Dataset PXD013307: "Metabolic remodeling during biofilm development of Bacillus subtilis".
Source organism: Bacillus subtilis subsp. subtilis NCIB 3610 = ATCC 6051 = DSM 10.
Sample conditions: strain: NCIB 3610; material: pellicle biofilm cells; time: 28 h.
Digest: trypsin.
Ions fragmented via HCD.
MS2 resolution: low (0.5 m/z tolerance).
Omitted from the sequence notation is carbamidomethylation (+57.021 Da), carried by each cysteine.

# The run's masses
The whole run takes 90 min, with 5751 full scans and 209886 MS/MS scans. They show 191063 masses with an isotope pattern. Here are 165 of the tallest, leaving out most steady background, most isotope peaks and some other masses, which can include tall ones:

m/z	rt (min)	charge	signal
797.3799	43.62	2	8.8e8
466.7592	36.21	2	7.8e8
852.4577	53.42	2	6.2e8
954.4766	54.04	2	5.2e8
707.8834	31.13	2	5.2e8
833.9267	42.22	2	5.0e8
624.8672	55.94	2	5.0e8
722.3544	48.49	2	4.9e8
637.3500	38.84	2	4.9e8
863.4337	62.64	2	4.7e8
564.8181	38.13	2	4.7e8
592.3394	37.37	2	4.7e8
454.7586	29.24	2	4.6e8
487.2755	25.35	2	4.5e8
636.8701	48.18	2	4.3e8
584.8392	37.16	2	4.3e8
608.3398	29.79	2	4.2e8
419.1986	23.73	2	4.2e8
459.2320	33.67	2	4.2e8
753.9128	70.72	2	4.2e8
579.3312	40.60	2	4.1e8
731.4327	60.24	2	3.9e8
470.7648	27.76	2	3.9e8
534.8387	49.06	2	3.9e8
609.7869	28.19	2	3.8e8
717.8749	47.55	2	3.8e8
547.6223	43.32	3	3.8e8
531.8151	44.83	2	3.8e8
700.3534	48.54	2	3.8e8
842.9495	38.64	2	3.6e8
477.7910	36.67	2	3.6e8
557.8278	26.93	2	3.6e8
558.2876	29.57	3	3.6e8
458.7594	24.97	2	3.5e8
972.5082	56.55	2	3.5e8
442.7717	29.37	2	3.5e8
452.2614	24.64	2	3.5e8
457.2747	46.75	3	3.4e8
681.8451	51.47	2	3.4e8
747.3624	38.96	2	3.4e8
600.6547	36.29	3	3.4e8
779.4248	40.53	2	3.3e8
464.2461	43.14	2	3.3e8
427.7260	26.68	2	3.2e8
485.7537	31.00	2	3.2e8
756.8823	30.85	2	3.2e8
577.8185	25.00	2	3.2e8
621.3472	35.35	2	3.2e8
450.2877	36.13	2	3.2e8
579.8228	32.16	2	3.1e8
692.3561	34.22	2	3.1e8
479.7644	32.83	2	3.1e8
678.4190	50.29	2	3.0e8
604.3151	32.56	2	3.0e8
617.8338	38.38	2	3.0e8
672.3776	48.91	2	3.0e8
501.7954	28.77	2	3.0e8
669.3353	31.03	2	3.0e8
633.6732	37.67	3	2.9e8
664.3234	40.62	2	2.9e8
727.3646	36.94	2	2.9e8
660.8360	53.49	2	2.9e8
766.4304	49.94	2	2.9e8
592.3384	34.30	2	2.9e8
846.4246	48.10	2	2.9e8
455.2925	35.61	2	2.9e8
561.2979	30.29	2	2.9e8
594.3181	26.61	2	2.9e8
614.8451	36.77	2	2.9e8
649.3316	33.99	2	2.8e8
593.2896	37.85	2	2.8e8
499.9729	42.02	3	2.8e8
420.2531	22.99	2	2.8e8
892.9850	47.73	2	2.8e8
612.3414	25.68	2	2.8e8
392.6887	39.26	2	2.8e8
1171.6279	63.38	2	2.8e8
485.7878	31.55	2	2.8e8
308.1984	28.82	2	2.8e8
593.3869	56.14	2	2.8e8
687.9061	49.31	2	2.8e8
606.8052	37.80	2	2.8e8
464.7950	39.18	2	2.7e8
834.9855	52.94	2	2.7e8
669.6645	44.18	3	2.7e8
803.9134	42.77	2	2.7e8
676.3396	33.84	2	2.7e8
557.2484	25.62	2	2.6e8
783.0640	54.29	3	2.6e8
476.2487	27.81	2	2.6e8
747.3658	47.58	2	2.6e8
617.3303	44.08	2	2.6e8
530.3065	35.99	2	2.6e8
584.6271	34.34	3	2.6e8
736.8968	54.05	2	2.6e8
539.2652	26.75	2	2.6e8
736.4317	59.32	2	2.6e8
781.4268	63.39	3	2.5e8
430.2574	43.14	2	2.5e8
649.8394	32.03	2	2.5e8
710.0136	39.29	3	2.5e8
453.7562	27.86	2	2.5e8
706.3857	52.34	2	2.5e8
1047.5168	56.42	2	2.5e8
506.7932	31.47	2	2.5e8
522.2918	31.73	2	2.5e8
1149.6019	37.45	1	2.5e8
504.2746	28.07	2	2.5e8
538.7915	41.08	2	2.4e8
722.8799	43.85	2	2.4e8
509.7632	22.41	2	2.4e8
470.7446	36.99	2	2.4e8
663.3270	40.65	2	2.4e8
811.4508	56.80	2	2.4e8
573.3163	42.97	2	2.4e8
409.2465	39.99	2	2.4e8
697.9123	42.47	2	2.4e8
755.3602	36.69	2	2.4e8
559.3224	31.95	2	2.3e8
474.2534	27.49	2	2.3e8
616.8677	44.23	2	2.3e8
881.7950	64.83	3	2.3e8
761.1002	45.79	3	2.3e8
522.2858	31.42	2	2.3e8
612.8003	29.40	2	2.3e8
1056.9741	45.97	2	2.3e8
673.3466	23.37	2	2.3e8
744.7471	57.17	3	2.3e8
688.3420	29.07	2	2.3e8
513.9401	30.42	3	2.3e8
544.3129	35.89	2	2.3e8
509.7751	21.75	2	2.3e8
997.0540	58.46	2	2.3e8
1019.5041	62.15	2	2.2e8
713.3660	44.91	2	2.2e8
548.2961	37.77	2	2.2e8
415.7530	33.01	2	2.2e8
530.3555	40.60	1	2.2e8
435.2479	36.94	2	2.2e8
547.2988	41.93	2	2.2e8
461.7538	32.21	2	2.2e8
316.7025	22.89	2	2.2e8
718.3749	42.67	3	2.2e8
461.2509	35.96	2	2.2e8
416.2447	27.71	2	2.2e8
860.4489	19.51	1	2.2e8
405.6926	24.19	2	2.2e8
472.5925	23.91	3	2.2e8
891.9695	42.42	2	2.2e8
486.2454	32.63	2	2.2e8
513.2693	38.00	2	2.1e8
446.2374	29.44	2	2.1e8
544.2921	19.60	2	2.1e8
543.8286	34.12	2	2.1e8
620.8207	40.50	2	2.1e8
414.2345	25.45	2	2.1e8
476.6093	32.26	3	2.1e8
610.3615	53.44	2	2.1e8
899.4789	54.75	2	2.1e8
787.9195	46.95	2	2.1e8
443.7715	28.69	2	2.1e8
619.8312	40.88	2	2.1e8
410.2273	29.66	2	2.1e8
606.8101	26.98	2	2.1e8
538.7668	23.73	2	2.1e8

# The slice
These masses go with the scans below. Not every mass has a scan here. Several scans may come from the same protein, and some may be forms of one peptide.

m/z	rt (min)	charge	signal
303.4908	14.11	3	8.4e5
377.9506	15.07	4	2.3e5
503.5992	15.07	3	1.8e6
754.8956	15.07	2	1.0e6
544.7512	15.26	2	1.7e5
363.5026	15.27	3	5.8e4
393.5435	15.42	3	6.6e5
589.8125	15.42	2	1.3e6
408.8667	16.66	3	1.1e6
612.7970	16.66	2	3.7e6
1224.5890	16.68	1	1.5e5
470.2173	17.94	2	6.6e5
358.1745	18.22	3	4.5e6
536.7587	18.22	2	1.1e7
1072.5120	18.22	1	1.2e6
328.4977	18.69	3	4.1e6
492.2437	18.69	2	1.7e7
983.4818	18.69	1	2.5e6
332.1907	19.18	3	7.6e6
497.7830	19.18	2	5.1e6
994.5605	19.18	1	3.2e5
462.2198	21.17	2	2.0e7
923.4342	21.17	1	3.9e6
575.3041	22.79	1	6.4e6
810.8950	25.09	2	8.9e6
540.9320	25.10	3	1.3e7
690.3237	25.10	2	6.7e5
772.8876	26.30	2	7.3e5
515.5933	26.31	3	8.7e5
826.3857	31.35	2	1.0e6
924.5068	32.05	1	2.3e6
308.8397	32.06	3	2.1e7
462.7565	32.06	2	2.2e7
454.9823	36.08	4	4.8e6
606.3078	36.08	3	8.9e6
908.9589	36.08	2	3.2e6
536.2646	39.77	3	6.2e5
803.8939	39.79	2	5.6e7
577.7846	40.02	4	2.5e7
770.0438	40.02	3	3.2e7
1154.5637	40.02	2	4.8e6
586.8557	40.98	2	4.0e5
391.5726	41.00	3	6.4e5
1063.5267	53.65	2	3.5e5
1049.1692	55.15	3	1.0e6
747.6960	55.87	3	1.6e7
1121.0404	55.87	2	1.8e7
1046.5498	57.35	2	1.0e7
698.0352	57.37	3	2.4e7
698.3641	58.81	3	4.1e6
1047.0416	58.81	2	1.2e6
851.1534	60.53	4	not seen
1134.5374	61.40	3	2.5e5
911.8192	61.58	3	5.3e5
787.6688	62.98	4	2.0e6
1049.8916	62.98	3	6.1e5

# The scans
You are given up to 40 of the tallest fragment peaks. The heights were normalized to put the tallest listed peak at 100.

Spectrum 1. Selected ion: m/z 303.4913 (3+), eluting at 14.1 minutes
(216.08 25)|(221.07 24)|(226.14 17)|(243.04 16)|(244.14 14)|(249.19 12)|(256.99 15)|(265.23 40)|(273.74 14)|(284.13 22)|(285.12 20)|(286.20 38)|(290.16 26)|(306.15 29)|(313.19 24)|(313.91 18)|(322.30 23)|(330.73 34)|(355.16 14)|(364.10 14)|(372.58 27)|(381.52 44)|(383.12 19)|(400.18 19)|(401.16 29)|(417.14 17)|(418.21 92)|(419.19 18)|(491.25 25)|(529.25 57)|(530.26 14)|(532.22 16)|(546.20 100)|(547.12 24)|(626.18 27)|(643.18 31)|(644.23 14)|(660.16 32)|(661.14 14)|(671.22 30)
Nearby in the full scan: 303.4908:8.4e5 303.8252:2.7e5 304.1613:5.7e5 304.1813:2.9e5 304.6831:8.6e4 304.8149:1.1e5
What each peak is:
mz,ion
418.21,y3
546.20,y4
273.74,y4++
660.16,y5
330.73,y5++
249.19,b2
491.25,b4
400.18,y3-H2O
401.16,y3-NH3
221.07,a2 or y5+++
381.52,y6++ or b6++
419.19,y3 iso1
547.12,y4 iso1
661.14,y5 iso1
Match: FTNQDRK (confidence 70%)
Protein: Bifunctional malic/malolactic enzyme (ytsJ, O34962), if the peptide is right

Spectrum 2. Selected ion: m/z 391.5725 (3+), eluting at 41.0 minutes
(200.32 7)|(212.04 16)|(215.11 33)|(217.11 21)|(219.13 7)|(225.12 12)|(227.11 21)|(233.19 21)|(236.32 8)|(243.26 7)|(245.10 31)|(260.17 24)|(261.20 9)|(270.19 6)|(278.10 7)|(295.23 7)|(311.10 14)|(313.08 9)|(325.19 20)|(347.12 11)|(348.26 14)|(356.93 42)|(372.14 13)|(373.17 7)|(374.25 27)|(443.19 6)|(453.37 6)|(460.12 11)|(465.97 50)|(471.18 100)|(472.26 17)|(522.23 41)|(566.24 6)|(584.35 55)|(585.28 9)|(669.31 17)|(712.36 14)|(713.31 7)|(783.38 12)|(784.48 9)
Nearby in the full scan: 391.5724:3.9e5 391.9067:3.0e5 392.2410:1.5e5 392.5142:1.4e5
What each peak is:
mz,ion
260.17,y2
374.25,y3
471.18,y4
236.32,y4++
584.35,y5
712.36,y6
356.93,y6++
783.38,y7
465.97,y8++
311.10,y8+++
522.23,y9++
295.23,b5++
453.37,y4-H2O
225.12,b2-H2O
372.14,b3-H2O
443.19,b4-H2O
215.11,a2
472.26,y4 iso1
585.28,y5 iso1
713.31,y6 iso1
Match: ELFAKLPNLK (confidence 99%)
Protein: 2-oxoglutarate dehydrogenase E1 component (odhA, P23129)

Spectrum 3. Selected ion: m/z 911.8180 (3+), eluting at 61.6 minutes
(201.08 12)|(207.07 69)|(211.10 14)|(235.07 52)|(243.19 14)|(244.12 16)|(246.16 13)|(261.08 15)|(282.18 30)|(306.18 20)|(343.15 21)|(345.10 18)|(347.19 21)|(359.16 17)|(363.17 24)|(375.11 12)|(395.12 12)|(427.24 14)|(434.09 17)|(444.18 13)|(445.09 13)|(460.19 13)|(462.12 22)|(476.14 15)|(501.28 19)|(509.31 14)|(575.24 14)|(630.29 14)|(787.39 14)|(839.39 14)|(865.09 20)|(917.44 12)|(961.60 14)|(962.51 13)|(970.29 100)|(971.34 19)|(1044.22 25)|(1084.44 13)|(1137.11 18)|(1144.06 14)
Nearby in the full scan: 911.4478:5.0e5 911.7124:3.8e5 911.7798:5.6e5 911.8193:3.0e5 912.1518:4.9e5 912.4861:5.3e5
What each peak is:
mz,ion
246.16,y2
347.19,y3
476.14,y4
575.24,y5
501.28,y8++
865.09,y15++
970.29,y17++
235.07,b2
306.18,b3
363.17,b4
462.12,b5
345.10,b4-H2O
444.18,b5-H2O
630.29,b7-H2O
207.07,a2
Match: SFAGVDAFPIALNTNDVDK[+70.0419]IVETVK (confidence 45%)
Protein: Bifunctional malic/malolactic enzyme (ytsJ, O34962), if the peptide is right

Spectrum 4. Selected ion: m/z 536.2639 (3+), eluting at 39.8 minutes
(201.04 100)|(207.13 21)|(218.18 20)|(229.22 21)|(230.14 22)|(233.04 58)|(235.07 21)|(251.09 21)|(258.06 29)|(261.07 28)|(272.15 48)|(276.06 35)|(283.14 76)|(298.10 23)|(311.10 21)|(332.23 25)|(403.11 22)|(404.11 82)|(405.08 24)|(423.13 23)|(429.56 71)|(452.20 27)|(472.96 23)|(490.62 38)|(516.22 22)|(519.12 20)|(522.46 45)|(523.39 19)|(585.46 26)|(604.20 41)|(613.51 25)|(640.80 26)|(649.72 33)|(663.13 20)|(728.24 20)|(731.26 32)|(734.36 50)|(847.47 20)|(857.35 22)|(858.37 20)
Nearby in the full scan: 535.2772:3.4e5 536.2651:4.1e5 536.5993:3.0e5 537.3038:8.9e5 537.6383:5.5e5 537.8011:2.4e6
What each peak is:
mz,ion
404.11,y3
604.20,y5
857.35,y8
429.56,y8++
472.96,y9++
229.22,b2
663.13,b6
847.47,b8
731.26,b14++
516.22,y4-NH3
298.10,b3-H2O
201.04,a2
405.08,y3 iso1
Match: DLSLAYSPGVAEPCK (confidence 99%)
Protein: Bifunctional malic/malolactic enzyme (ytsJ, O34962)

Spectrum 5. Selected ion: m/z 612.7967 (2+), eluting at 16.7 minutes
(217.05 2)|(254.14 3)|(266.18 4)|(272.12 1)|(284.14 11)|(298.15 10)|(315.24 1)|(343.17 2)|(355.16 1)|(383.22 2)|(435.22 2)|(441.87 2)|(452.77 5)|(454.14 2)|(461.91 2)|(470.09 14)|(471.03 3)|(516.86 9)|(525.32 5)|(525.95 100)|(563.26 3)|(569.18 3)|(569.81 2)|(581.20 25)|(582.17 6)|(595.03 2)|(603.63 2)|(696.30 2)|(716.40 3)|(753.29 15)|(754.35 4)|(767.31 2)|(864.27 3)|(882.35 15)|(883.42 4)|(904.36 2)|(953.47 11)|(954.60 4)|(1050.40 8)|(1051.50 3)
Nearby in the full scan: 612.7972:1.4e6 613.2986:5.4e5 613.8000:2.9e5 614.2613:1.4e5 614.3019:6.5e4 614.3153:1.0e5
What each peak is:
mz,ion
284.14,y2
383.22,y3
581.20,y5
753.29,y7
882.35,y8
953.47,y9
525.95,y10++
569.18,y11++
343.17,b4
266.18,y2-H2O
563.26,y5-H2O
864.27,y8-H2O
516.86,y10-H2O++
254.14,b3-H2O
454.14,b5-H2O
603.63,precursor-H2O++
582.17,y5 iso1
754.35,y7 iso1
883.42,y8 iso1
954.60,y9 iso1
Match: SSPAEGDPTVHK (confidence 99%)
Protein: 2-oxoglutarate dehydrogenase E1 component (odhA, P23129)

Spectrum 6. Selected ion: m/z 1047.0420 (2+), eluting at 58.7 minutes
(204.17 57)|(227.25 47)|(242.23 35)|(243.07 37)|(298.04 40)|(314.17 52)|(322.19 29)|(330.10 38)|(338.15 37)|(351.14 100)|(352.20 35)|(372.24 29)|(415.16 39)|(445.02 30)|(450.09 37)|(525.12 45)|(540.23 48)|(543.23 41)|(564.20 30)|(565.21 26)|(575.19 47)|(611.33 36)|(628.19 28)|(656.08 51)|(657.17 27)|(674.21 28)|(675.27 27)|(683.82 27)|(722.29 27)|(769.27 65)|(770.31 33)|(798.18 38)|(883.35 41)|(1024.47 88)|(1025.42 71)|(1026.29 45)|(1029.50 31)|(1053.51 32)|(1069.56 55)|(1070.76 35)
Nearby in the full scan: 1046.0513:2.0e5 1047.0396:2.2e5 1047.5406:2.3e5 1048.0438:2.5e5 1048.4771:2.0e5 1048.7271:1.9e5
What each peak is:
mz,ion
204.17,y2
351.14,y3
450.09,y4
564.20,y5
798.18,y7
1024.47,y9
242.23,b2
543.23,b5
656.08,b6
769.27,b7
883.35,b8
1069.56,b9
525.12,b5-H2O
628.19,a6
352.20,y3 iso1
657.17,b6 iso1
770.31,b7 iso1
1025.42,y9 iso1
Match: KLN[+0.9840]GELINWPESFNVFGK (confidence 90%)
Protein: 2-oxoglutarate dehydrogenase E1 component (odhA, P23129)

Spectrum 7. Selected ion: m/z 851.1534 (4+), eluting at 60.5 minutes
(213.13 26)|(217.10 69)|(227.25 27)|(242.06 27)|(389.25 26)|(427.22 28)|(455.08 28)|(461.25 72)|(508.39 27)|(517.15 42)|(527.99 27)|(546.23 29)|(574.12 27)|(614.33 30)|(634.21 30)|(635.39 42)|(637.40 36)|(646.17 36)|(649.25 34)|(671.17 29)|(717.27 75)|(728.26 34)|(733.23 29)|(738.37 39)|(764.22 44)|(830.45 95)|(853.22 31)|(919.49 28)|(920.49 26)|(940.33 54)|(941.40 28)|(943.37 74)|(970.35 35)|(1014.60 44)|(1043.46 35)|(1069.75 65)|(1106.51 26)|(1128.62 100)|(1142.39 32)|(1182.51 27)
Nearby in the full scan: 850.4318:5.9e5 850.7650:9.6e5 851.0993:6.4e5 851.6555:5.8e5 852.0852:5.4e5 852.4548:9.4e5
What each peak is:
mz,ion
649.25,y5
764.22,y6
728.26,b6
970.35,b8
Match: EHTACEIELPEPVSNGFPDVDTSIDFDVLR (confidence 60%)
Protein: 2-oxoglutarate dehydrogenase E1 component (odhA, P23129), if the peptide is right

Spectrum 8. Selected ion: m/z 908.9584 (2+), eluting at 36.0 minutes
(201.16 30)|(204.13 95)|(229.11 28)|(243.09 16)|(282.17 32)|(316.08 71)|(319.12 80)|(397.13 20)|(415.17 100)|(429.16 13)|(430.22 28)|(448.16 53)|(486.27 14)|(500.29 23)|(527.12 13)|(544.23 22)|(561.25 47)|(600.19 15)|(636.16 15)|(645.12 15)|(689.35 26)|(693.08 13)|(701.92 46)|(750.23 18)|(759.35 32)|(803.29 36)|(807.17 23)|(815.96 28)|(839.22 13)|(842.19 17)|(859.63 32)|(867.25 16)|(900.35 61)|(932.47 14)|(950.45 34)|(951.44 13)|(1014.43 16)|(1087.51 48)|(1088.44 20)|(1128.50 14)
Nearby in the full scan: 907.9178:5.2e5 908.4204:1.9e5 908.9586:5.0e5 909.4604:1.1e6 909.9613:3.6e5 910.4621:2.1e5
What each peak is:
mz,ion
204.13,y2
319.12,y3
448.16,y4
561.25,y5
689.35,y6
803.29,y7
950.45,y8
1087.51,y9
701.92,y12++
759.35,y13++
815.96,y14++
859.63,y15++
415.17,b4
867.25,b8
1014.43,b9
1128.50,b10
430.22,y4-H2O
932.47,y8-H2O
282.17,b3-H2O
397.13,b4-H2O
500.29,a5
544.23,y5-NH3 or y9++
900.35,precursor-H2O++
951.44,y8 iso1
1088.44,y9 iso1
Match: VSIDISDHFNKLEDGK (confidence 99%)
Protein: 2-oxoglutarate dehydrogenase E1 component (odhA, P23129)

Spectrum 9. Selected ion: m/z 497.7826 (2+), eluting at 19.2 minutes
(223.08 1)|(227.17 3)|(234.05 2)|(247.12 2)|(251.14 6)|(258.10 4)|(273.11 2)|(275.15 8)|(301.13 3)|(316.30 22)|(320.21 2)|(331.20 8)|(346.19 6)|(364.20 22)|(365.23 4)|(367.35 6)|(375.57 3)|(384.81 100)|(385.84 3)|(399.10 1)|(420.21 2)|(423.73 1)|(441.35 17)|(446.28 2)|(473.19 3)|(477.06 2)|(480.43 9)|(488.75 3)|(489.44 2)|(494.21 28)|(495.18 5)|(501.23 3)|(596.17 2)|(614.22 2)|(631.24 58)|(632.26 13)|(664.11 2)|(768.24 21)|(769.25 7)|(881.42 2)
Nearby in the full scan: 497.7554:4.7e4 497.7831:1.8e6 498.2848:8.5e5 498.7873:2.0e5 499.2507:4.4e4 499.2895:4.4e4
What each peak is:
mz,ion
331.20,y3
494.21,y4
631.24,y5
316.30,y5++
768.24,y6
384.81,y6++
441.35,y7++
227.17,b2
364.20,b3
501.23,b4
251.14,b4++
614.22,y5-NH3
346.19,b3-H2O
473.19,a4
488.75,precursor-H2O++
365.23,b3 iso1
495.18,y4 iso1
632.26,y5 iso1
769.25,y6 iso1
Match: LLHHYGVR (confidence 99%)
Protein: Bifunctional malic/malolactic enzyme (ytsJ, O34962)

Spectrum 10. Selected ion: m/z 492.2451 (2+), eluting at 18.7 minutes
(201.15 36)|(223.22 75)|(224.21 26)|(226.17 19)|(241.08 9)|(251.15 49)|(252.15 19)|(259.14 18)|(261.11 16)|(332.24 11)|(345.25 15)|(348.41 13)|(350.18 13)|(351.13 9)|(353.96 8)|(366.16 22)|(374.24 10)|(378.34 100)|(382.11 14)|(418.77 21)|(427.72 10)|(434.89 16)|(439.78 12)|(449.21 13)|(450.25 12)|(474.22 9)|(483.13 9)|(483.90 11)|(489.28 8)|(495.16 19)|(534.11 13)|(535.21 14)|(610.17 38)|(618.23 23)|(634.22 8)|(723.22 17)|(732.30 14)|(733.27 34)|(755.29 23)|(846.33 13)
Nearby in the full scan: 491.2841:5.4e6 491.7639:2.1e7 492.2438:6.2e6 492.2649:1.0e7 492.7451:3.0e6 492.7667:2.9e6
What each peak is:
mz,ion
261.11,y2
374.24,y3
489.28,y4
618.23,y5
755.29,y6
378.34,y6++
434.89,y7++
366.16,b3
495.16,b4
610.17,b5
723.22,b6
201.15,a2
483.13,precursor-H2O++
Match: DIHEDINK (confidence 99%)
Protein: Bifunctional malic/malolactic enzyme (ytsJ, O34962)

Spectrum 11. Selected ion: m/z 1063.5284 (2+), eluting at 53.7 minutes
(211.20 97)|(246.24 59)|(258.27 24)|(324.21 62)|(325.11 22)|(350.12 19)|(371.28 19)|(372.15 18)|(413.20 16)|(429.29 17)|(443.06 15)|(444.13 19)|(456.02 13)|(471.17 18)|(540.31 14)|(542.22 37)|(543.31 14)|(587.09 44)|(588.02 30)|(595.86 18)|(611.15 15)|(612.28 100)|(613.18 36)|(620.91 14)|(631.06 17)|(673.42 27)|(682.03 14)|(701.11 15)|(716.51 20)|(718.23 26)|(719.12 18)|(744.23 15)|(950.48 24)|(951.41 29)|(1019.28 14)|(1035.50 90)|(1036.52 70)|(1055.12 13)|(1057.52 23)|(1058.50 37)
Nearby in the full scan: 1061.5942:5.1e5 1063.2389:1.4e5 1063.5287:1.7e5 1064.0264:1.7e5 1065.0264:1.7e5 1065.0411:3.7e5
What each peak is:
mz,ion
246.24,y2
587.09,y5
718.23,y6
1057.52,y9
211.20,b2
324.21,b3
471.17,b4
542.22,b5
673.42,b6
744.23,b7
716.51,a7
543.31,b5 iso1
Match: PIIFAMANPNPEIMPEDAR (confidence 99%)
Protein: Bifunctional malic/malolactic enzyme (ytsJ, O34962)

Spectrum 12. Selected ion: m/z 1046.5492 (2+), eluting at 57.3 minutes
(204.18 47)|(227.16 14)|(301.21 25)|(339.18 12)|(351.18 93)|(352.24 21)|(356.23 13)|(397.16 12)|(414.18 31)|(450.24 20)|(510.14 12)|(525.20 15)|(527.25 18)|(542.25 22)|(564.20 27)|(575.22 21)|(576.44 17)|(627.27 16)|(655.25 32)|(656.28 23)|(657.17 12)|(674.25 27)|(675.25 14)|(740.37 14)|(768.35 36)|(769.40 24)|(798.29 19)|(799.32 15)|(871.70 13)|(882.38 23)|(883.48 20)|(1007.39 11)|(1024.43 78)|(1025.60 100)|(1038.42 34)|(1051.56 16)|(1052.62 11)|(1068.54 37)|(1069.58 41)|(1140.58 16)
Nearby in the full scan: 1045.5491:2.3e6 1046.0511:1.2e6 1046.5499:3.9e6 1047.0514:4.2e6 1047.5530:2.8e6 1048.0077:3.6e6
Compared with scan 6, the neutral mass is about 0.99 Da lighter. Recurring here: scan 6's y2, y3, y4, y5, y7 and y9.
What each peak is:
mz,ion
204.18,y2
351.18,y3
450.24,y4
564.20,y5
798.29,y7
1024.43,y9
356.23,b3
542.25,b5
655.25,b6
768.35,b7
882.38,b8
1068.54,b9
1007.39,y9-NH3
339.18,b3-NH3
525.20,b5-NH3
1051.56,b9-NH3
627.27,a6
740.37,a7
1038.42,precursor-NH3++
352.24,y3 iso1
1052.62,b9-NH3 iso1
Match: KLNGELINWPESFNVFGK (confidence 99%)
Protein: 2-oxoglutarate dehydrogenase E1 component (odhA, P23129)

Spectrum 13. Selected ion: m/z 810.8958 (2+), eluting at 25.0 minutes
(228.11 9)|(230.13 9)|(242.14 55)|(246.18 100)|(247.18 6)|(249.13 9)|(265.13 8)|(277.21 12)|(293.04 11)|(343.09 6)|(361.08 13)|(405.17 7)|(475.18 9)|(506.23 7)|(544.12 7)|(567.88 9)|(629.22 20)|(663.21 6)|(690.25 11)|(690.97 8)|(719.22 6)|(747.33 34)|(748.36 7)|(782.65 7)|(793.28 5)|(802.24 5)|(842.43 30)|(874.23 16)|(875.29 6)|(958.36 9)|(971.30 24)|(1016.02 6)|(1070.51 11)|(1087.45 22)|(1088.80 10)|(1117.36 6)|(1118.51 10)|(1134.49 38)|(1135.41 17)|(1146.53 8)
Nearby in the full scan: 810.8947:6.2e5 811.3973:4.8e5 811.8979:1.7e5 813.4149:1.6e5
What each peak is:
mz,ion
246.18,y2
361.08,y3
475.18,y4
663.21,y6
874.23,y8
1087.45,y10
544.12,y10++
690.25,y12++
242.14,b3
405.17,b4
747.33,b7
958.36,b9
1146.53,b11
228.11,y2-H2O
343.09,y3-H2O
1070.51,y10-NH3
506.23,a5
1118.51,a11
748.36,b7 iso1
875.29,y8 iso1
Match: GAIYEGRPNGMNDVK (confidence 99%)
Protein: Bifunctional malic/malolactic enzyme (ytsJ, O34962)

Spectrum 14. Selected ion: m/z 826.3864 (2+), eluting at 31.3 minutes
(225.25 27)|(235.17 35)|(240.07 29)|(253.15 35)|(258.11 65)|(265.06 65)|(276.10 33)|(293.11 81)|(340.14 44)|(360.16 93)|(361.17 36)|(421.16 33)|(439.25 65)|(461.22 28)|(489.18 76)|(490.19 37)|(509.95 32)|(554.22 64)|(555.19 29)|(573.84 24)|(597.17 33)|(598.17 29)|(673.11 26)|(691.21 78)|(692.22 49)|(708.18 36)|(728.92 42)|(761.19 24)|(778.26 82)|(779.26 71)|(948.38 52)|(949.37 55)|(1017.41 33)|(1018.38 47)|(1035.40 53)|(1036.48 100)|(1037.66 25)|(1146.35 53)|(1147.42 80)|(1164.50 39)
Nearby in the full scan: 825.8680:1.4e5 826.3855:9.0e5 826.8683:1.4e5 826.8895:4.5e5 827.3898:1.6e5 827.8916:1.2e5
What each peak is:
mz,ion
276.10,y2
439.25,y3
554.22,y4
691.21,y5
778.26,y6
948.38,y8
1035.40,y9
360.16,b3
489.18,b4
673.11,y5-H2O
461.22,a4
761.19,b7 or y6-NH3
555.19,y4 iso1
Match: PVYEQSGLSHDYEK (confidence 99%)
Protein: 2-oxoglutarate dehydrogenase E1 component (odhA, P23129)

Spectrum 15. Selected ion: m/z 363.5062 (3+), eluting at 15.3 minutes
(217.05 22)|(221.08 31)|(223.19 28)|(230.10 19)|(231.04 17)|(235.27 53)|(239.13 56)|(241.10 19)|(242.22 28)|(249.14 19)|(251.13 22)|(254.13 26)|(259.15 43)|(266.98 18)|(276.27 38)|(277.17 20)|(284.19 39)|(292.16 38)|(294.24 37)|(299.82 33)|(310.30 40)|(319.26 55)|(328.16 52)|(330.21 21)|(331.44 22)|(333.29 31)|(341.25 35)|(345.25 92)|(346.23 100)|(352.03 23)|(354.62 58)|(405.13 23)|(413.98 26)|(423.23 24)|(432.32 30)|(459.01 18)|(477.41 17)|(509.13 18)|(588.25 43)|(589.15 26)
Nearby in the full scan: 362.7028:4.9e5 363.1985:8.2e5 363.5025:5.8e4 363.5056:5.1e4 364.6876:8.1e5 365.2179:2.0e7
What each peak is:
mz,ion
294.24,y2
459.01,y7++
310.30,b3
423.23,y3 or b4
Match: ATHINEEM[+15.9949]K (confidence 99%)
Protein: Bifunctional malic/malolactic enzyme (ytsJ, O34962)

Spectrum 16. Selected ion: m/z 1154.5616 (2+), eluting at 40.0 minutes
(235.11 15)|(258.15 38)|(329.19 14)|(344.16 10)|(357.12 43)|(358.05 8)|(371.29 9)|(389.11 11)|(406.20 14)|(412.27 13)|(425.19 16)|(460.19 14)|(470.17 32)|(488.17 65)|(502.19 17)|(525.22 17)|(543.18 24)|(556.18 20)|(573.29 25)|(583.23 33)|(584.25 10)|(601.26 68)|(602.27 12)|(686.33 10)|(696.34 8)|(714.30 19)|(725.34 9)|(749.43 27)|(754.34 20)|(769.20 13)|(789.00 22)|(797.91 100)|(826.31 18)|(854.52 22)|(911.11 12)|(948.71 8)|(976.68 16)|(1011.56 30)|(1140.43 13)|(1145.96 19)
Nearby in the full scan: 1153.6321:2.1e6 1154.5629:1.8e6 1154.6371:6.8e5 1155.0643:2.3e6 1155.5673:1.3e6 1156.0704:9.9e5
What each peak is:
mz,ion
406.20,y4
543.18,y5
769.20,y7
826.31,y8
1140.43,y11
749.43,y14++
797.91,y15++
854.52,y16++
911.11,y17++
976.68,y18++
258.15,b3
357.12,b4
488.17,b5
601.26,b6
714.30,b7
948.71,b9
389.11,y4-NH3
525.22,y5-H2O
470.17,b5-H2O
583.23,b6-H2O
696.34,b7-H2O
329.19,a4
460.19,a5
573.29,a6
686.33,a7
358.05,b4 iso1
584.25,b6-H2O iso1
602.27,b6 iso1
Match: SGLVMLLPHGYEGQGPEHSSGR (confidence 99%)
Protein: 2-oxoglutarate dehydrogenase E1 component (odhA, P23129)

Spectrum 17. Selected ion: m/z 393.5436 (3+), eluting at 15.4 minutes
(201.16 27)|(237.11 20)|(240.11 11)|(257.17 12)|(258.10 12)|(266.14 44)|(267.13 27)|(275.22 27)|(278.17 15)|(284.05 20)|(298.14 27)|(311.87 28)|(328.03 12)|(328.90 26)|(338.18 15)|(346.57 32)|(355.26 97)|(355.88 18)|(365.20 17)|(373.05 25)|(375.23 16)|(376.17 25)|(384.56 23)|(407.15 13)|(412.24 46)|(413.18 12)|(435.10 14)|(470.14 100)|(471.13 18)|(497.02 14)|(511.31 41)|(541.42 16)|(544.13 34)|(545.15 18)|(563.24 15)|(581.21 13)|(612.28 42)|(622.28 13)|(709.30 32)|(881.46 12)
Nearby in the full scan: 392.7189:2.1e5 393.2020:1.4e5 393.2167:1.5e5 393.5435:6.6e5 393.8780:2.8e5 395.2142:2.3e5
What each peak is:
mz,ion
275.22,y2
412.24,y3
511.31,y4
612.28,y5
709.30,y6
355.26,y6++
881.46,y8
541.42,y10++
298.14,b3
470.14,b5
284.05,b6++
257.17,y2-H2O
375.23,b8-H2O++
413.18,y3 iso1
471.13,b5 iso1
Match: PAEGDPTVHKK (confidence 99%)
Protein: 2-oxoglutarate dehydrogenase E1 component (odhA, P23129)

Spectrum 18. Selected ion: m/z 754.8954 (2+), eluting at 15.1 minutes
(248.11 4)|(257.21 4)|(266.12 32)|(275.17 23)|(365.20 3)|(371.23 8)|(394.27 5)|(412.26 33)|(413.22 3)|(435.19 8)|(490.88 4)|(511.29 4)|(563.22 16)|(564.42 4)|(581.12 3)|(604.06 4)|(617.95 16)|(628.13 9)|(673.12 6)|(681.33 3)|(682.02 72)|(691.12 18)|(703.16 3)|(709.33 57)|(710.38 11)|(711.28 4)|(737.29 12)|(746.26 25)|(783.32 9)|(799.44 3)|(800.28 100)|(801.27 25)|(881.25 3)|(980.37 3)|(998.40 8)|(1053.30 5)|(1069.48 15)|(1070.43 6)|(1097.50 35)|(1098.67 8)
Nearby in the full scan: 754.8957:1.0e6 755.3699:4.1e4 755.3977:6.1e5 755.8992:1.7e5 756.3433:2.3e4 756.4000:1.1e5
Compared with scan 17, this peptide measures about 330.17 Da heavier. Recurring here: that scan's y2, y3, y4 and y6. Moved by the same mass: scan 17's b3 to 628.13 (b6 here), b5 to 800.28 (b8 here).
What each peak is:
mz,ion
275.17,y2
412.26,y3
511.29,y4
709.33,y6
628.13,b6
800.28,b8
998.40,b10
1097.50,b11
617.95,b12++
682.02,b13++
257.21,y2-H2O
394.27,y3-H2O
783.32,b8-NH3
980.37,b10-H2O
1069.48,a11
413.22,y3 iso1
710.38,y6 iso1
801.27,b8 iso1
1098.67,b11 iso1
Match: RSSPAEGDPTVHKK (confidence 90%)
Protein: 2-oxoglutarate dehydrogenase E1 component (odhA, P23129)

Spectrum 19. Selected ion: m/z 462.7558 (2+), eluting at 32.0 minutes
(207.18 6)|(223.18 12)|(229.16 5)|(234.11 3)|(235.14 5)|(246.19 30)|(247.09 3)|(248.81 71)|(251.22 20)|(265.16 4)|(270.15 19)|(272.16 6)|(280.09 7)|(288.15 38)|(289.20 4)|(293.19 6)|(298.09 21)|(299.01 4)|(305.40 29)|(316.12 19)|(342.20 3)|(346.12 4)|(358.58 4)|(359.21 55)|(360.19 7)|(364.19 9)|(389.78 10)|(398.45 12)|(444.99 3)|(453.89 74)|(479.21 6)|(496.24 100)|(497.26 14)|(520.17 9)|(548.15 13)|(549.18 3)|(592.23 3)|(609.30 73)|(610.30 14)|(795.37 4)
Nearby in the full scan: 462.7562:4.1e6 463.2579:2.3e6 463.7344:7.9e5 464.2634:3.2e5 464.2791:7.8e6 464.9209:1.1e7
What each peak is:
mz,ion
246.19,y2
359.21,y3
496.24,y4
248.81,y4++
609.30,y5
305.40,y5++
795.37,y6
398.45,y6++
316.12,b2
229.16,y2-NH3
342.20,y3-NH3
479.21,y4-NH3
592.23,y5-NH3
298.09,b2-H2O
548.15,b4-H2O
288.15,a2
453.89,precursor-H2O++
360.19,y3 iso1
497.26,y4 iso1
549.18,b4-H2O iso1
610.30,y5 iso1
Match: EWLHIAR (confidence 99%)
Protein: 2-oxoglutarate dehydrogenase E1 component (odhA, P23129)

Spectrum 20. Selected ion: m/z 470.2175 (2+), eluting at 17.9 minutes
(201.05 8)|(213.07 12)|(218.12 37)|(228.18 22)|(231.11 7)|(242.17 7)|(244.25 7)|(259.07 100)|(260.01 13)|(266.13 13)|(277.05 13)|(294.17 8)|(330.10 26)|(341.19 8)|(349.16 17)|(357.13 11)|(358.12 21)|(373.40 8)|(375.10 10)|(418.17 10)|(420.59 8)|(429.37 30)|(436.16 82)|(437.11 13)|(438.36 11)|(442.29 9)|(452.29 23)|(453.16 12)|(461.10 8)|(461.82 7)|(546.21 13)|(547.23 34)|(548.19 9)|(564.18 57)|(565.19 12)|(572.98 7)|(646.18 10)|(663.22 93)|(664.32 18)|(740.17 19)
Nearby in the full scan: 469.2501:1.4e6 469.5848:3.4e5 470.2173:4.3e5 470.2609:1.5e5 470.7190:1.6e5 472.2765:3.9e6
What each peak is:
mz,ion
218.12,y2
349.16,y3
436.16,y4
564.18,y5
663.22,y6
277.05,b2
201.05,y2-NH3
418.17,y4-H2O
546.21,y5-H2O
547.23,y5-NH3
259.07,b2-H2O
358.12,b3-H2O
461.10,precursor-H2O++
437.11,y4 iso1
548.19,y5-NH3 iso1
565.19,y5 iso1
664.32,y6 iso1
Match: EM[+15.9949]VQSMAK (confidence 99%)
Protein: Bifunctional malic/malolactic enzyme (ytsJ, O34962)

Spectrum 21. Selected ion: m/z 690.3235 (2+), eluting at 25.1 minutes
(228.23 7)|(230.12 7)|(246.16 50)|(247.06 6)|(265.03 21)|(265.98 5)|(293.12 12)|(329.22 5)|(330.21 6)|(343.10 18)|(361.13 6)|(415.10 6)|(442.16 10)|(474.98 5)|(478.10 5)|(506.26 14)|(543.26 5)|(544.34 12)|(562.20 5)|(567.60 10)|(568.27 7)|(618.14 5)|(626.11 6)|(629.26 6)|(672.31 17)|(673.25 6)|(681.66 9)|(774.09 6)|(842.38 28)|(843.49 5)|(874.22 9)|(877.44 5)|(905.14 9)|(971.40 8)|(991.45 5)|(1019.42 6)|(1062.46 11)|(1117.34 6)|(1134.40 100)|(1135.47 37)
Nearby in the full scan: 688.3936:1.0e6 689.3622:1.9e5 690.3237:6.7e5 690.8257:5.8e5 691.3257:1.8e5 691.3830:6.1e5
Against scan 13, the neutral mass is about 241.14 Da lighter. The two peak together, so the shorter may have broken off the longer in the ion source. The peaks in common include scan 13's y2, y3, y8 and y10++. Shifted by that mass: that scan's b7 to 506.26 (b4 here).
What each peak is:
mz,ion
246.16,y2
361.13,y3
874.22,y8
544.34,y10++
293.12,b2
506.26,b4
1019.42,b9
1134.40,b10
567.60,b10++
228.23,y2-H2O
343.10,y3-H2O
1117.34,b10-NH3
265.03,a2
877.44,a8
991.45,a9
1135.47,b10 iso1
Match: YEGRPNGMNDVK (confidence 99%)
Protein: Bifunctional malic/malolactic enzyme (ytsJ, O34962)

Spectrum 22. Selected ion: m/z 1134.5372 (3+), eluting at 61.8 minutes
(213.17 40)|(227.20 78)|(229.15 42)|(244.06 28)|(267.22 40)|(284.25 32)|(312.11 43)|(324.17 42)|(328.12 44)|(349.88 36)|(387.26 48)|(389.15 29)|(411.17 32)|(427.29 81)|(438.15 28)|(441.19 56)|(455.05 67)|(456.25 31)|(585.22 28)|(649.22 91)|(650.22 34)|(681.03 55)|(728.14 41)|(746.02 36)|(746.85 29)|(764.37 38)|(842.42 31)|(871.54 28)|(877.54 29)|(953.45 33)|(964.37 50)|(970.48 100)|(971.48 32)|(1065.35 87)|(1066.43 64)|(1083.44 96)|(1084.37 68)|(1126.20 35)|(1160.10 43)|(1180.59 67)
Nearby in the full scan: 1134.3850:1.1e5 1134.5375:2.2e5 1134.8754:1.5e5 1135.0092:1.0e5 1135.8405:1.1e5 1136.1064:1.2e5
What each peak is:
mz,ion
387.26,y3
649.22,y5
764.37,y6
877.54,y7
964.37,y8
1065.35,y9
1160.10,y21++
267.22,b2
728.14,b6
970.48,b8
1083.44,b9
1180.59,y10 or b10
650.22,y5 iso1
971.48,b8 iso1
1066.43,y9 iso1
1084.37,b9 iso1
Match: EHTACEIELPEPVSNGFPDVDTSIDFDVLR (confidence 90%)
Protein: 2-oxoglutarate dehydrogenase E1 component (odhA, P23129)

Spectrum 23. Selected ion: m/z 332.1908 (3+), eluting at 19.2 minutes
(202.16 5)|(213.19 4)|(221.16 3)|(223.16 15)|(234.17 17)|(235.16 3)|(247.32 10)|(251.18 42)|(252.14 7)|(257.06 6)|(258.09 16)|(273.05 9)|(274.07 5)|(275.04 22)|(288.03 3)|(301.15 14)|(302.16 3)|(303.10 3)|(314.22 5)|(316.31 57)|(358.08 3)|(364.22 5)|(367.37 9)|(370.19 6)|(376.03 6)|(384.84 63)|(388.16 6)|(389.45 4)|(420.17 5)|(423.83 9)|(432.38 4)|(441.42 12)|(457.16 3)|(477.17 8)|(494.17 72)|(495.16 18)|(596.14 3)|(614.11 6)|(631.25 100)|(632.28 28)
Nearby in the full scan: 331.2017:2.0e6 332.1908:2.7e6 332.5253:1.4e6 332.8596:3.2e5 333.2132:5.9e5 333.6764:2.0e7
Same neutral mass as scan 9, in a different charge state and at about the same time. Shared peaks include that scan's b3, b4++, y4, y5, y5++, y6++ and y7++.
What each peak is:
mz,ion
494.17,y4
631.25,y5
316.31,y5++
384.84,y6++
441.42,y7++
364.22,b3
251.18,b4++
314.22,y3-NH3
495.16,y4 iso1
632.28,y5 iso1
Match: LLHHYGVR (confidence 99%)
Protein: Bifunctional malic/malolactic enzyme (ytsJ, O34962)

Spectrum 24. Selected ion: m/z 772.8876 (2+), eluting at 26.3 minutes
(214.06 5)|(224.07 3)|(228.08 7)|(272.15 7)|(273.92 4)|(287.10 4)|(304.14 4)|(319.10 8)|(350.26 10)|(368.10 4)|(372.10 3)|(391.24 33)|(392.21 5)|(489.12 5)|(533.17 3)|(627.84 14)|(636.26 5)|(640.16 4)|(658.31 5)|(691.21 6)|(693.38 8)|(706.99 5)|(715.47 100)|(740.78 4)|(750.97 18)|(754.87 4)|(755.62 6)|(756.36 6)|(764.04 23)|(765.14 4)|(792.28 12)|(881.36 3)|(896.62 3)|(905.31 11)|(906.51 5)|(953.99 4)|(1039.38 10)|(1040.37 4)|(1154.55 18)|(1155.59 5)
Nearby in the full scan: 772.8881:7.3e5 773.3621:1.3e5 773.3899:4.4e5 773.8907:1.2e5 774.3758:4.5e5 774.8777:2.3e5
What each peak is:
mz,ion
304.14,y2
391.24,y3
691.21,y6
792.28,y7
905.31,y8
636.26,y11++
715.47,y13++
273.92,b3
640.16,b6
1039.38,b10
1154.55,b11
287.10,y2-NH3
489.12,y4-NH3
764.04,precursor-H2O++
392.21,y3 iso1
906.51,y8 iso1
1040.37,b10 iso1
1155.59,b11 iso1
Match: DGTPIRLTGQDSER (confidence 99%)
Protein: 2-oxoglutarate dehydrogenase E1 component (odhA, P23129)

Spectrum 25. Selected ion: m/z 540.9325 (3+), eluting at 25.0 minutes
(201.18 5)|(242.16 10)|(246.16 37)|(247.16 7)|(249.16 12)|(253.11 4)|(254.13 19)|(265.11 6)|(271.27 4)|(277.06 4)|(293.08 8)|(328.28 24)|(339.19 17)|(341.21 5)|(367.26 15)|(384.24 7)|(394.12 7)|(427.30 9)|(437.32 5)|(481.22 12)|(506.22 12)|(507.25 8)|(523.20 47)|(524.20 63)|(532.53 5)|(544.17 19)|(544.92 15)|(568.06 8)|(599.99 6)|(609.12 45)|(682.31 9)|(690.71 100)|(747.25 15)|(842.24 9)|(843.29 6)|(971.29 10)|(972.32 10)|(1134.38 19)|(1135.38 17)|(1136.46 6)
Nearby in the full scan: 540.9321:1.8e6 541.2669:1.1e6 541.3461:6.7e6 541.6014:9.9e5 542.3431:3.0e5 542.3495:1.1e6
Same neutral mass as scan 13, at another charge and at about the same time. The peaks in common include scan 13's b3, y2, y10++ and y12++.
What each peak is:
mz,ion
246.16,y2
544.17,y10++
609.12,y11++
690.71,y12++
242.16,b3
599.99,y11-H2O++
506.22,a5
747.25,b7 or y13++
Match: GAIYEGRPNGMNDVK (confidence 90%)
Protein: Bifunctional malic/malolactic enzyme (ytsJ, O34962)

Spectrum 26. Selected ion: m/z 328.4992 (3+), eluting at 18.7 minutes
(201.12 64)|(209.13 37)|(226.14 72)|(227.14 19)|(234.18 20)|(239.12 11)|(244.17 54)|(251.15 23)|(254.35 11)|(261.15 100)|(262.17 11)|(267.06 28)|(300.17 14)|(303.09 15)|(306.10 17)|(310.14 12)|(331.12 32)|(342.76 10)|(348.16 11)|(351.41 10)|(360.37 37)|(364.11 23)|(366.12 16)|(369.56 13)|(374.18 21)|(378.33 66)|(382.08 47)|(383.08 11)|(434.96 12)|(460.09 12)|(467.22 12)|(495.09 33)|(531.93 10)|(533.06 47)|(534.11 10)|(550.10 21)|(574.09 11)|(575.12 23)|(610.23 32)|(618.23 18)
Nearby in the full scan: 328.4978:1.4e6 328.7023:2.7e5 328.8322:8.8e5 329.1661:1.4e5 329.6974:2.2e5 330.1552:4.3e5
The same neutral mass as scan 10, at another charge and at about the same time. Recurring here: scan 10's b3, b4, b5, y2, y3, y5, y6++ and y7++.
What each peak is:
mz,ion
261.15,y2
374.18,y3
618.23,y5
310.14,y5++
378.33,y6++
434.96,y7++
366.12,b3
495.09,b4
610.23,b5
306.10,b5++
348.16,b3-H2O
201.12,a2
Match: DIHEDINK (confidence 99%)
Protein: Bifunctional malic/malolactic enzyme (ytsJ, O34962)

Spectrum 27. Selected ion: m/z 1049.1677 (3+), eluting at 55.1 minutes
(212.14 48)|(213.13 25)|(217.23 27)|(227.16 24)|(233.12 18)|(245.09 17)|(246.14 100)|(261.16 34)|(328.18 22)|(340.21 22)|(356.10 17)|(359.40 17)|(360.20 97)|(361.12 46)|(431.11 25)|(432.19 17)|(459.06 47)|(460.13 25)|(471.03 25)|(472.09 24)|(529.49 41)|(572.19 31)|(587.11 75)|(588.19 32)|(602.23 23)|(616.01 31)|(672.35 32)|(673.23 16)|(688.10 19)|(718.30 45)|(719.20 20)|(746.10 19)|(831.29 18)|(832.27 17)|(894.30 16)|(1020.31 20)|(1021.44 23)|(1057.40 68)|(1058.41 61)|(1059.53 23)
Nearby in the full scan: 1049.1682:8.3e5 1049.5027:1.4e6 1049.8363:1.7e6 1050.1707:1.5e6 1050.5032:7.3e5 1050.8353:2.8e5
Relative to scan 11, the neutral mass is about 1019.44 Da heavier. The peaks in common include scan 11's y2, y5, y6 and y9.
What each peak is:
mz,ion
246.14,y2
587.11,y5
718.30,y6
831.29,y7
1057.40,y9
529.49,y9++
261.16,b2
360.20,b3
1020.31,b9
616.01,b11++
672.35,b12++
746.10,b13++
233.12,a2
588.19,y5 iso1
719.20,y6 iso1
Match: EMVQSMAKDPIIFAMANPNPEIMPEDAR (confidence 90%)
Protein: Bifunctional malic/malolactic enzyme (ytsJ, O34962)

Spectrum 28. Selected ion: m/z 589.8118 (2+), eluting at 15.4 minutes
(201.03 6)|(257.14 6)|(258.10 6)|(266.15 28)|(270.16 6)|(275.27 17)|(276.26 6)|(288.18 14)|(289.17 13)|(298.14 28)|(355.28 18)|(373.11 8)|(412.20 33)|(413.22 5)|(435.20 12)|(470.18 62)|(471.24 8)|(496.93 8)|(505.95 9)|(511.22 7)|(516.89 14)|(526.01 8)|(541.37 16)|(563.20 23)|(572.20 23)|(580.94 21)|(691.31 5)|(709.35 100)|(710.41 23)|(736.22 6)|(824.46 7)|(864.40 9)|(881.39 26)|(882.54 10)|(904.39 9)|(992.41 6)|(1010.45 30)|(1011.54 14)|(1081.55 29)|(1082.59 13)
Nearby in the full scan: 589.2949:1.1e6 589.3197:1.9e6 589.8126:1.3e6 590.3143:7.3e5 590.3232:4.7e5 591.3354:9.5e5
The same neutral mass as scan 17, in a different charge state and at about the same time. Shared peaks include that scan's b3, b5, y2, y3, y4, y6, y8 and y10++.
What each peak is:
mz,ion
275.27,y2
412.20,y3
511.22,y4
709.35,y6
824.46,y7
881.39,y8
1010.45,y9
505.95,y9++
1081.55,y10
541.37,y10++
298.14,b3
470.18,b5
904.39,b9
516.89,b10++
257.14,y2-H2O
258.10,y2-NH3
691.31,y6-H2O
864.40,y8-NH3
992.41,y9-H2O
496.93,y9-H2O++
270.16,a3
355.28,b4 or y6++
580.94,precursor-H2O++
413.22,y3 iso1
471.24,b5 iso1
710.41,y6 iso1
882.54,y8 iso1
1011.54,y9 iso1
1082.59,y10 iso1
Match: PAEGDPTVHKK (confidence 99%)
Protein: 2-oxoglutarate dehydrogenase E1 component (odhA, P23129)

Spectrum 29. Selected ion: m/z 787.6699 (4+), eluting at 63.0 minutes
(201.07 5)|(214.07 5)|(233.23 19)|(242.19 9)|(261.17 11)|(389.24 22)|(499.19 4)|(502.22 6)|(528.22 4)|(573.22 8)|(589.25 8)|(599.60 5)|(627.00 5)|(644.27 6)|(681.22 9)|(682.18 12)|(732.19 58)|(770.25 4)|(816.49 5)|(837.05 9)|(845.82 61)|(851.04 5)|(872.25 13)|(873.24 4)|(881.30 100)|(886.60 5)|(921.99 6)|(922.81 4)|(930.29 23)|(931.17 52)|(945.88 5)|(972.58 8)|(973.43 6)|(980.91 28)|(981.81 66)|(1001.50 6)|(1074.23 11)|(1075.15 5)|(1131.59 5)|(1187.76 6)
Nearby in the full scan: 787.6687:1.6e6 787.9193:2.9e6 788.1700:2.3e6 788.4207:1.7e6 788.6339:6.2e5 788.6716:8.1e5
What each peak is:
mz,ion
681.22,y11++
732.19,y12++
845.82,y14++
881.30,y15++
930.29,y16++
980.91,y17++
1074.23,y18++
261.17,b2
389.24,b3
502.22,b4
573.22,b5
644.27,b6
1001.50,b9
1187.76,b10
872.25,y15-H2O++
233.23,a2
Match: FLQLAAENNWTVANLTSAAQYFHILRR (confidence 99%)
Protein: 2-oxoglutarate dehydrogenase E1 component (odhA, P23129)

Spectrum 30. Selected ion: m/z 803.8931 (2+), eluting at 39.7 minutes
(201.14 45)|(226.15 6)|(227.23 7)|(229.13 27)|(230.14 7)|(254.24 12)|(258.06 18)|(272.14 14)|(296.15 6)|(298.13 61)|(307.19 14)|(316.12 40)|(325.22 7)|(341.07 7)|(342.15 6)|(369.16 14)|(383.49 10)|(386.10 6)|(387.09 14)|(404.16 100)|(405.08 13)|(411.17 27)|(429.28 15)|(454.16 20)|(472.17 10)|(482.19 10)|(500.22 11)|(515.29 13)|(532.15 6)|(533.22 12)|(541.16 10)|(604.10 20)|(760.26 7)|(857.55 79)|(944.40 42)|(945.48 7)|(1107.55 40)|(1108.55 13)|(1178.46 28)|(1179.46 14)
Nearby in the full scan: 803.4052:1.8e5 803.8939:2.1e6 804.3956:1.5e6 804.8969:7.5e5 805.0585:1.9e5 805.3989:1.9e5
The same neutral mass as scan 4, in a different charge state and at about the same time. Recurring here: that scan's b2, y3 and y8.
What each peak is:
mz,ion
307.19,y2
404.16,y3
533.22,y4
760.26,y7
857.55,y8
944.40,y9
1107.55,y10
1178.46,y11
229.13,b2
316.12,b3
429.28,b4
500.22,b5
386.10,y3-H2O
387.09,y3-NH3
515.29,y4-H2O
298.13,b3-H2O
411.17,b4-H2O
482.19,b5-H2O
201.14,a2
472.17,a5
405.08,y3 iso1
945.48,y9 iso1
1108.55,y10 iso1
1179.46,y11 iso1
Match: DLSLAYSPGVAEPCK (confidence 99%)
Protein: Bifunctional malic/malolactic enzyme (ytsJ, O34962)

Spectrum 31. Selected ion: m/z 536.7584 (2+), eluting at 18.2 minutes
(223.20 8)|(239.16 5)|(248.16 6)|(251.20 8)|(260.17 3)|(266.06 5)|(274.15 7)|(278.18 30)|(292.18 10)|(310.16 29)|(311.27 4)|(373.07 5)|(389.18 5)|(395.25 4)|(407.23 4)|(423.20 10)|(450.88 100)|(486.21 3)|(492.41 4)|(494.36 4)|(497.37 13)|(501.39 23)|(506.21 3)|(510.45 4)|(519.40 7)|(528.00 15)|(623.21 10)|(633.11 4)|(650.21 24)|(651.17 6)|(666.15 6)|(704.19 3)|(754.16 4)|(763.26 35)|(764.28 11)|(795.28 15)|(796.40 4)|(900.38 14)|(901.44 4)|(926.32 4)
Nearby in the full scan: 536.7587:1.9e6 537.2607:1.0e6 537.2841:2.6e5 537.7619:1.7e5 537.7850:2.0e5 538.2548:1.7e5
Compared with scan 15, this peptide measures about 15.99 Da lighter. Shared peaks include that scan's b3. Moved by the same mass, divided by the ion's charge: scan 15's y2 to 278.18, y7++ to 450.88.
What each peak is:
mz,ion
278.18,y2
407.23,y3
650.21,y5
763.26,y6
900.38,y7
450.88,y7++
501.39,y8++
310.16,b3
423.20,b4
666.15,b6
795.28,b7
926.32,b8
389.18,y3-H2O
633.11,y5-NH3
292.18,b3-H2O
395.25,a4
528.00,precursor-H2O++
651.17,y5 iso1
764.28,y6 iso1
796.40,b7 iso1
901.44,y7 iso1
Match: ATHINEEMK (confidence 99%)
Protein: Bifunctional malic/malolactic enzyme (ytsJ, O34962)

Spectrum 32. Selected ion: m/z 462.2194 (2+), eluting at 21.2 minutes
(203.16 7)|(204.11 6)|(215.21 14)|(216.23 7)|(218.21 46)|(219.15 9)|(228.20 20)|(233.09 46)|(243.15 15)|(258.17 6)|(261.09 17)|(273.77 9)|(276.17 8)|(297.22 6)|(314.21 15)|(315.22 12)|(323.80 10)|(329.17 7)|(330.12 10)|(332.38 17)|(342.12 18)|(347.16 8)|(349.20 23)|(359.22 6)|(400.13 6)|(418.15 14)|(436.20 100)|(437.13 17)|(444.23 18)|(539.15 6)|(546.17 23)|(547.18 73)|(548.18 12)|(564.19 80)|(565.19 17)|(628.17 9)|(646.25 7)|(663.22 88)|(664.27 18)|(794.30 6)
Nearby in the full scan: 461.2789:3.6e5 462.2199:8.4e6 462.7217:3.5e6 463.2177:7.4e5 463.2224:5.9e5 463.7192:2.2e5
Against scan 20, this peptide measures about 16.00 Da lighter. Recurring here: scan 20's y2, y3, y4, y5 and y6. Shifted by that mass: that scan's b2 to 261.09.
What each peak is:
mz,ion
218.21,y2
349.20,y3
436.20,y4
564.19,y5
663.22,y6
332.38,y6++
794.30,y7
261.09,b2
418.15,y4-H2O
273.77,y5-H2O++
646.25,y6-NH3
243.15,b2-H2O
342.12,b3-H2O
233.09,a2
437.13,y4 iso1
565.19,y5 iso1
664.27,y6 iso1
Match: EMVQSMAK (confidence 99%)
Protein: Bifunctional malic/malolactic enzyme (ytsJ, O34962)

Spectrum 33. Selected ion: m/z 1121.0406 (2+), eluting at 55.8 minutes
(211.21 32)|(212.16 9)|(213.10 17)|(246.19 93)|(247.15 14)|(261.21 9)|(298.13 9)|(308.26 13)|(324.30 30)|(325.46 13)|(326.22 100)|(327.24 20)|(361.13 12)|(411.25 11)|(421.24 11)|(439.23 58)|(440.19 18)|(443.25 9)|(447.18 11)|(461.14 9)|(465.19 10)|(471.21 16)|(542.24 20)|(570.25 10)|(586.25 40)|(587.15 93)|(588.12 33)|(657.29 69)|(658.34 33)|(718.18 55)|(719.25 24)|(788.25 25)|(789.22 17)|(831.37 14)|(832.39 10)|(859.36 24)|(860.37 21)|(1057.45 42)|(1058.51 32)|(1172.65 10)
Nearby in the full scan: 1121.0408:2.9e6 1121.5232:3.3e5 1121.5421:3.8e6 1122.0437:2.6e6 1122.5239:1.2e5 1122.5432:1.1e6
Relative to scan 11, this peptide measures about 115.02 Da heavier. Recurring here: scan 11's y2, y5, y6 and y9. Shifted by that mass: scan 11's b2 to 326.22 (b3 here), b3 to 439.23 (b4 here), b4 to 586.25 (b5 here), b5 to 657.29 (b6 here), b6 to 788.25 (b7 here).
What each peak is:
mz,ion
246.19,y2
361.13,y3
587.15,y5
718.18,y6
831.37,y7
1057.45,y9
213.10,b2
326.22,b3
439.23,b4
586.25,b5
657.29,b6
788.25,b7
859.36,b8
570.25,y5-NH3
421.24,b4-H2O
298.13,a3
411.25,a4
440.19,b4 iso1
588.12,y5 iso1
658.34,b6 iso1
719.25,y6 iso1
1058.51,y9 iso1
Match: DPIIFAMANPNPEIMPEDAR (confidence 99%)
Protein: Bifunctional malic/malolactic enzyme (ytsJ, O34962)

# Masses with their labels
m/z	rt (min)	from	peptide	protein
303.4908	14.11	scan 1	FTNQDRK (uncertain)	ytsJ, if the peptide is right
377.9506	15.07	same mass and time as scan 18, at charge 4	RSSPAEGDPTVHKK	odhA
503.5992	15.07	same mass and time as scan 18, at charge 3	RSSPAEGDPTVHKK	odhA
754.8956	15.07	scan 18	RSSPAEGDPTVHKK	odhA
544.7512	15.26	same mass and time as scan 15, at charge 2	ATHINEEM[+15.9949]K	ytsJ
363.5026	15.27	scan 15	ATHINEEM[+15.9949]K	ytsJ
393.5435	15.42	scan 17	PAEGDPTVHKK	odhA
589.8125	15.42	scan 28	PAEGDPTVHKK	odhA
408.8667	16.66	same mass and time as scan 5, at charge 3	SSPAEGDPTVHK	odhA
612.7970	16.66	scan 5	SSPAEGDPTVHK	odhA
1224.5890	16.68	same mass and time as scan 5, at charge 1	SSPAEGDPTVHK	odhA
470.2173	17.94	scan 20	EM[+15.9949]VQSMAK	ytsJ
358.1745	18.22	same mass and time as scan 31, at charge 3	ATHINEEMK	ytsJ
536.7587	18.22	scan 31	ATHINEEMK	ytsJ
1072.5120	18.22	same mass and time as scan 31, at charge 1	ATHINEEMK	ytsJ
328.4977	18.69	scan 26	DIHEDINK	ytsJ
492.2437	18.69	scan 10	DIHEDINK	ytsJ
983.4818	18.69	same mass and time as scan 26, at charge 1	DIHEDINK	ytsJ
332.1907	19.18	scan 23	LLHHYGVR	ytsJ
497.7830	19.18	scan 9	LLHHYGVR	ytsJ
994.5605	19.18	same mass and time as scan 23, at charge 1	LLHHYGVR	ytsJ
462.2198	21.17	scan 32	EMVQSMAK	ytsJ
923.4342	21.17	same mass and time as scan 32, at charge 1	EMVQSMAK	ytsJ
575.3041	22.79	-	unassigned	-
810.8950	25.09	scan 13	GAIYEGRPNGMNDVK	ytsJ
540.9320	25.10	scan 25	GAIYEGRPNGMNDVK	ytsJ
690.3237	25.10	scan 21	YEGRPNGMNDVK	ytsJ
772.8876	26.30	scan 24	DGTPIRLTGQDSER	odhA
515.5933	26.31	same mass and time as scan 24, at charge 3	DGTPIRLTGQDSER	odhA
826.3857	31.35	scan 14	PVYEQSGLSHDYEK	odhA
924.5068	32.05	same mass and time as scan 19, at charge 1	EWLHIAR	odhA
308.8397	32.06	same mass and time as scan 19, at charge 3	EWLHIAR	odhA
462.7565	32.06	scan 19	EWLHIAR	odhA
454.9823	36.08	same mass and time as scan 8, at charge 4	VSIDISDHFNKLEDGK	odhA
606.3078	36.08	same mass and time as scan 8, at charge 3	VSIDISDHFNKLEDGK	odhA
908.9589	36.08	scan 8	VSIDISDHFNKLEDGK	odhA
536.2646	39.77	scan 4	DLSLAYSPGVAEPCK	ytsJ
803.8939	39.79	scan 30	DLSLAYSPGVAEPCK	ytsJ
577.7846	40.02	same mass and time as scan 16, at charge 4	SGLVMLLPHGYEGQGPEHSSGR	odhA
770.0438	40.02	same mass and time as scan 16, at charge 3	SGLVMLLPHGYEGQGPEHSSGR	odhA
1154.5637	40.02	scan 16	SGLVMLLPHGYEGQGPEHSSGR	odhA
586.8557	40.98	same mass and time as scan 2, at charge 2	ELFAKLPNLK	odhA
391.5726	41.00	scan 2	ELFAKLPNLK	odhA
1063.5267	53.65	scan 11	PIIFAMANPNPEIMPEDAR	ytsJ
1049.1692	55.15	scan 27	EMVQSMAKDPIIFAMANPNPEIMPEDAR	ytsJ
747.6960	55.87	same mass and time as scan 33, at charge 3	DPIIFAMANPNPEIMPEDAR	ytsJ
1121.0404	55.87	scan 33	DPIIFAMANPNPEIMPEDAR	ytsJ
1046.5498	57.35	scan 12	KLNGELINWPESFNVFGK	odhA
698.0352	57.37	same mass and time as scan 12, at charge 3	KLNGELINWPESFNVFGK	odhA
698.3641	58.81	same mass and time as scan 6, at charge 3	KLN[+0.9840]GELINWPESFNVFGK	odhA
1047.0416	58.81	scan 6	KLN[+0.9840]GELINWPESFNVFGK	odhA
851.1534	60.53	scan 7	EHTACEIELPEPVSNGFPDVDTSIDFDVLR (uncertain)	odhA, if the peptide is right
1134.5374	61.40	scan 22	EHTACEIELPEPVSNGFPDVDTSIDFDVLR	odhA
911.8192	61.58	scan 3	SFAGVDAFPIALNTNDVDK[+70.0419]IVETVK (only a guess)	ytsJ, if the peptide is right
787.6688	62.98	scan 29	FLQLAAENNWTVANLTSAAQYFHILRR	odhA
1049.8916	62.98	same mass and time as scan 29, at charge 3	FLQLAAENNWTVANLTSAAQYFHILRR	odhA

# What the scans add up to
- Scans 2, 5, 6, 8, 12, 14, 16, 17, 18, 19, 22, 24, 28 and 29: 12 peptides of 2-oxoglutarate dehydrogenase E1 component (odhA, P23129). These scans cover residues 530-577, 611-624, 716-737, 741-767, 808-821, 832-854, 868-877 and 917-930 of its 944 residues. Scan 7 may belong here too.
- Scans 4, 9, 10, 11, 13, 15, 20, 21, 23, 25, 26, 27, 30, 31, 32 and 33: 10 peptides of Bifunctional malic/malolactic enzyme (ytsJ, O34962). These scans cover residues 31-53, 202-209, 218-232, 270-297 and 333-341 of its 410 residues. Scans 1 and 3 may belong here too.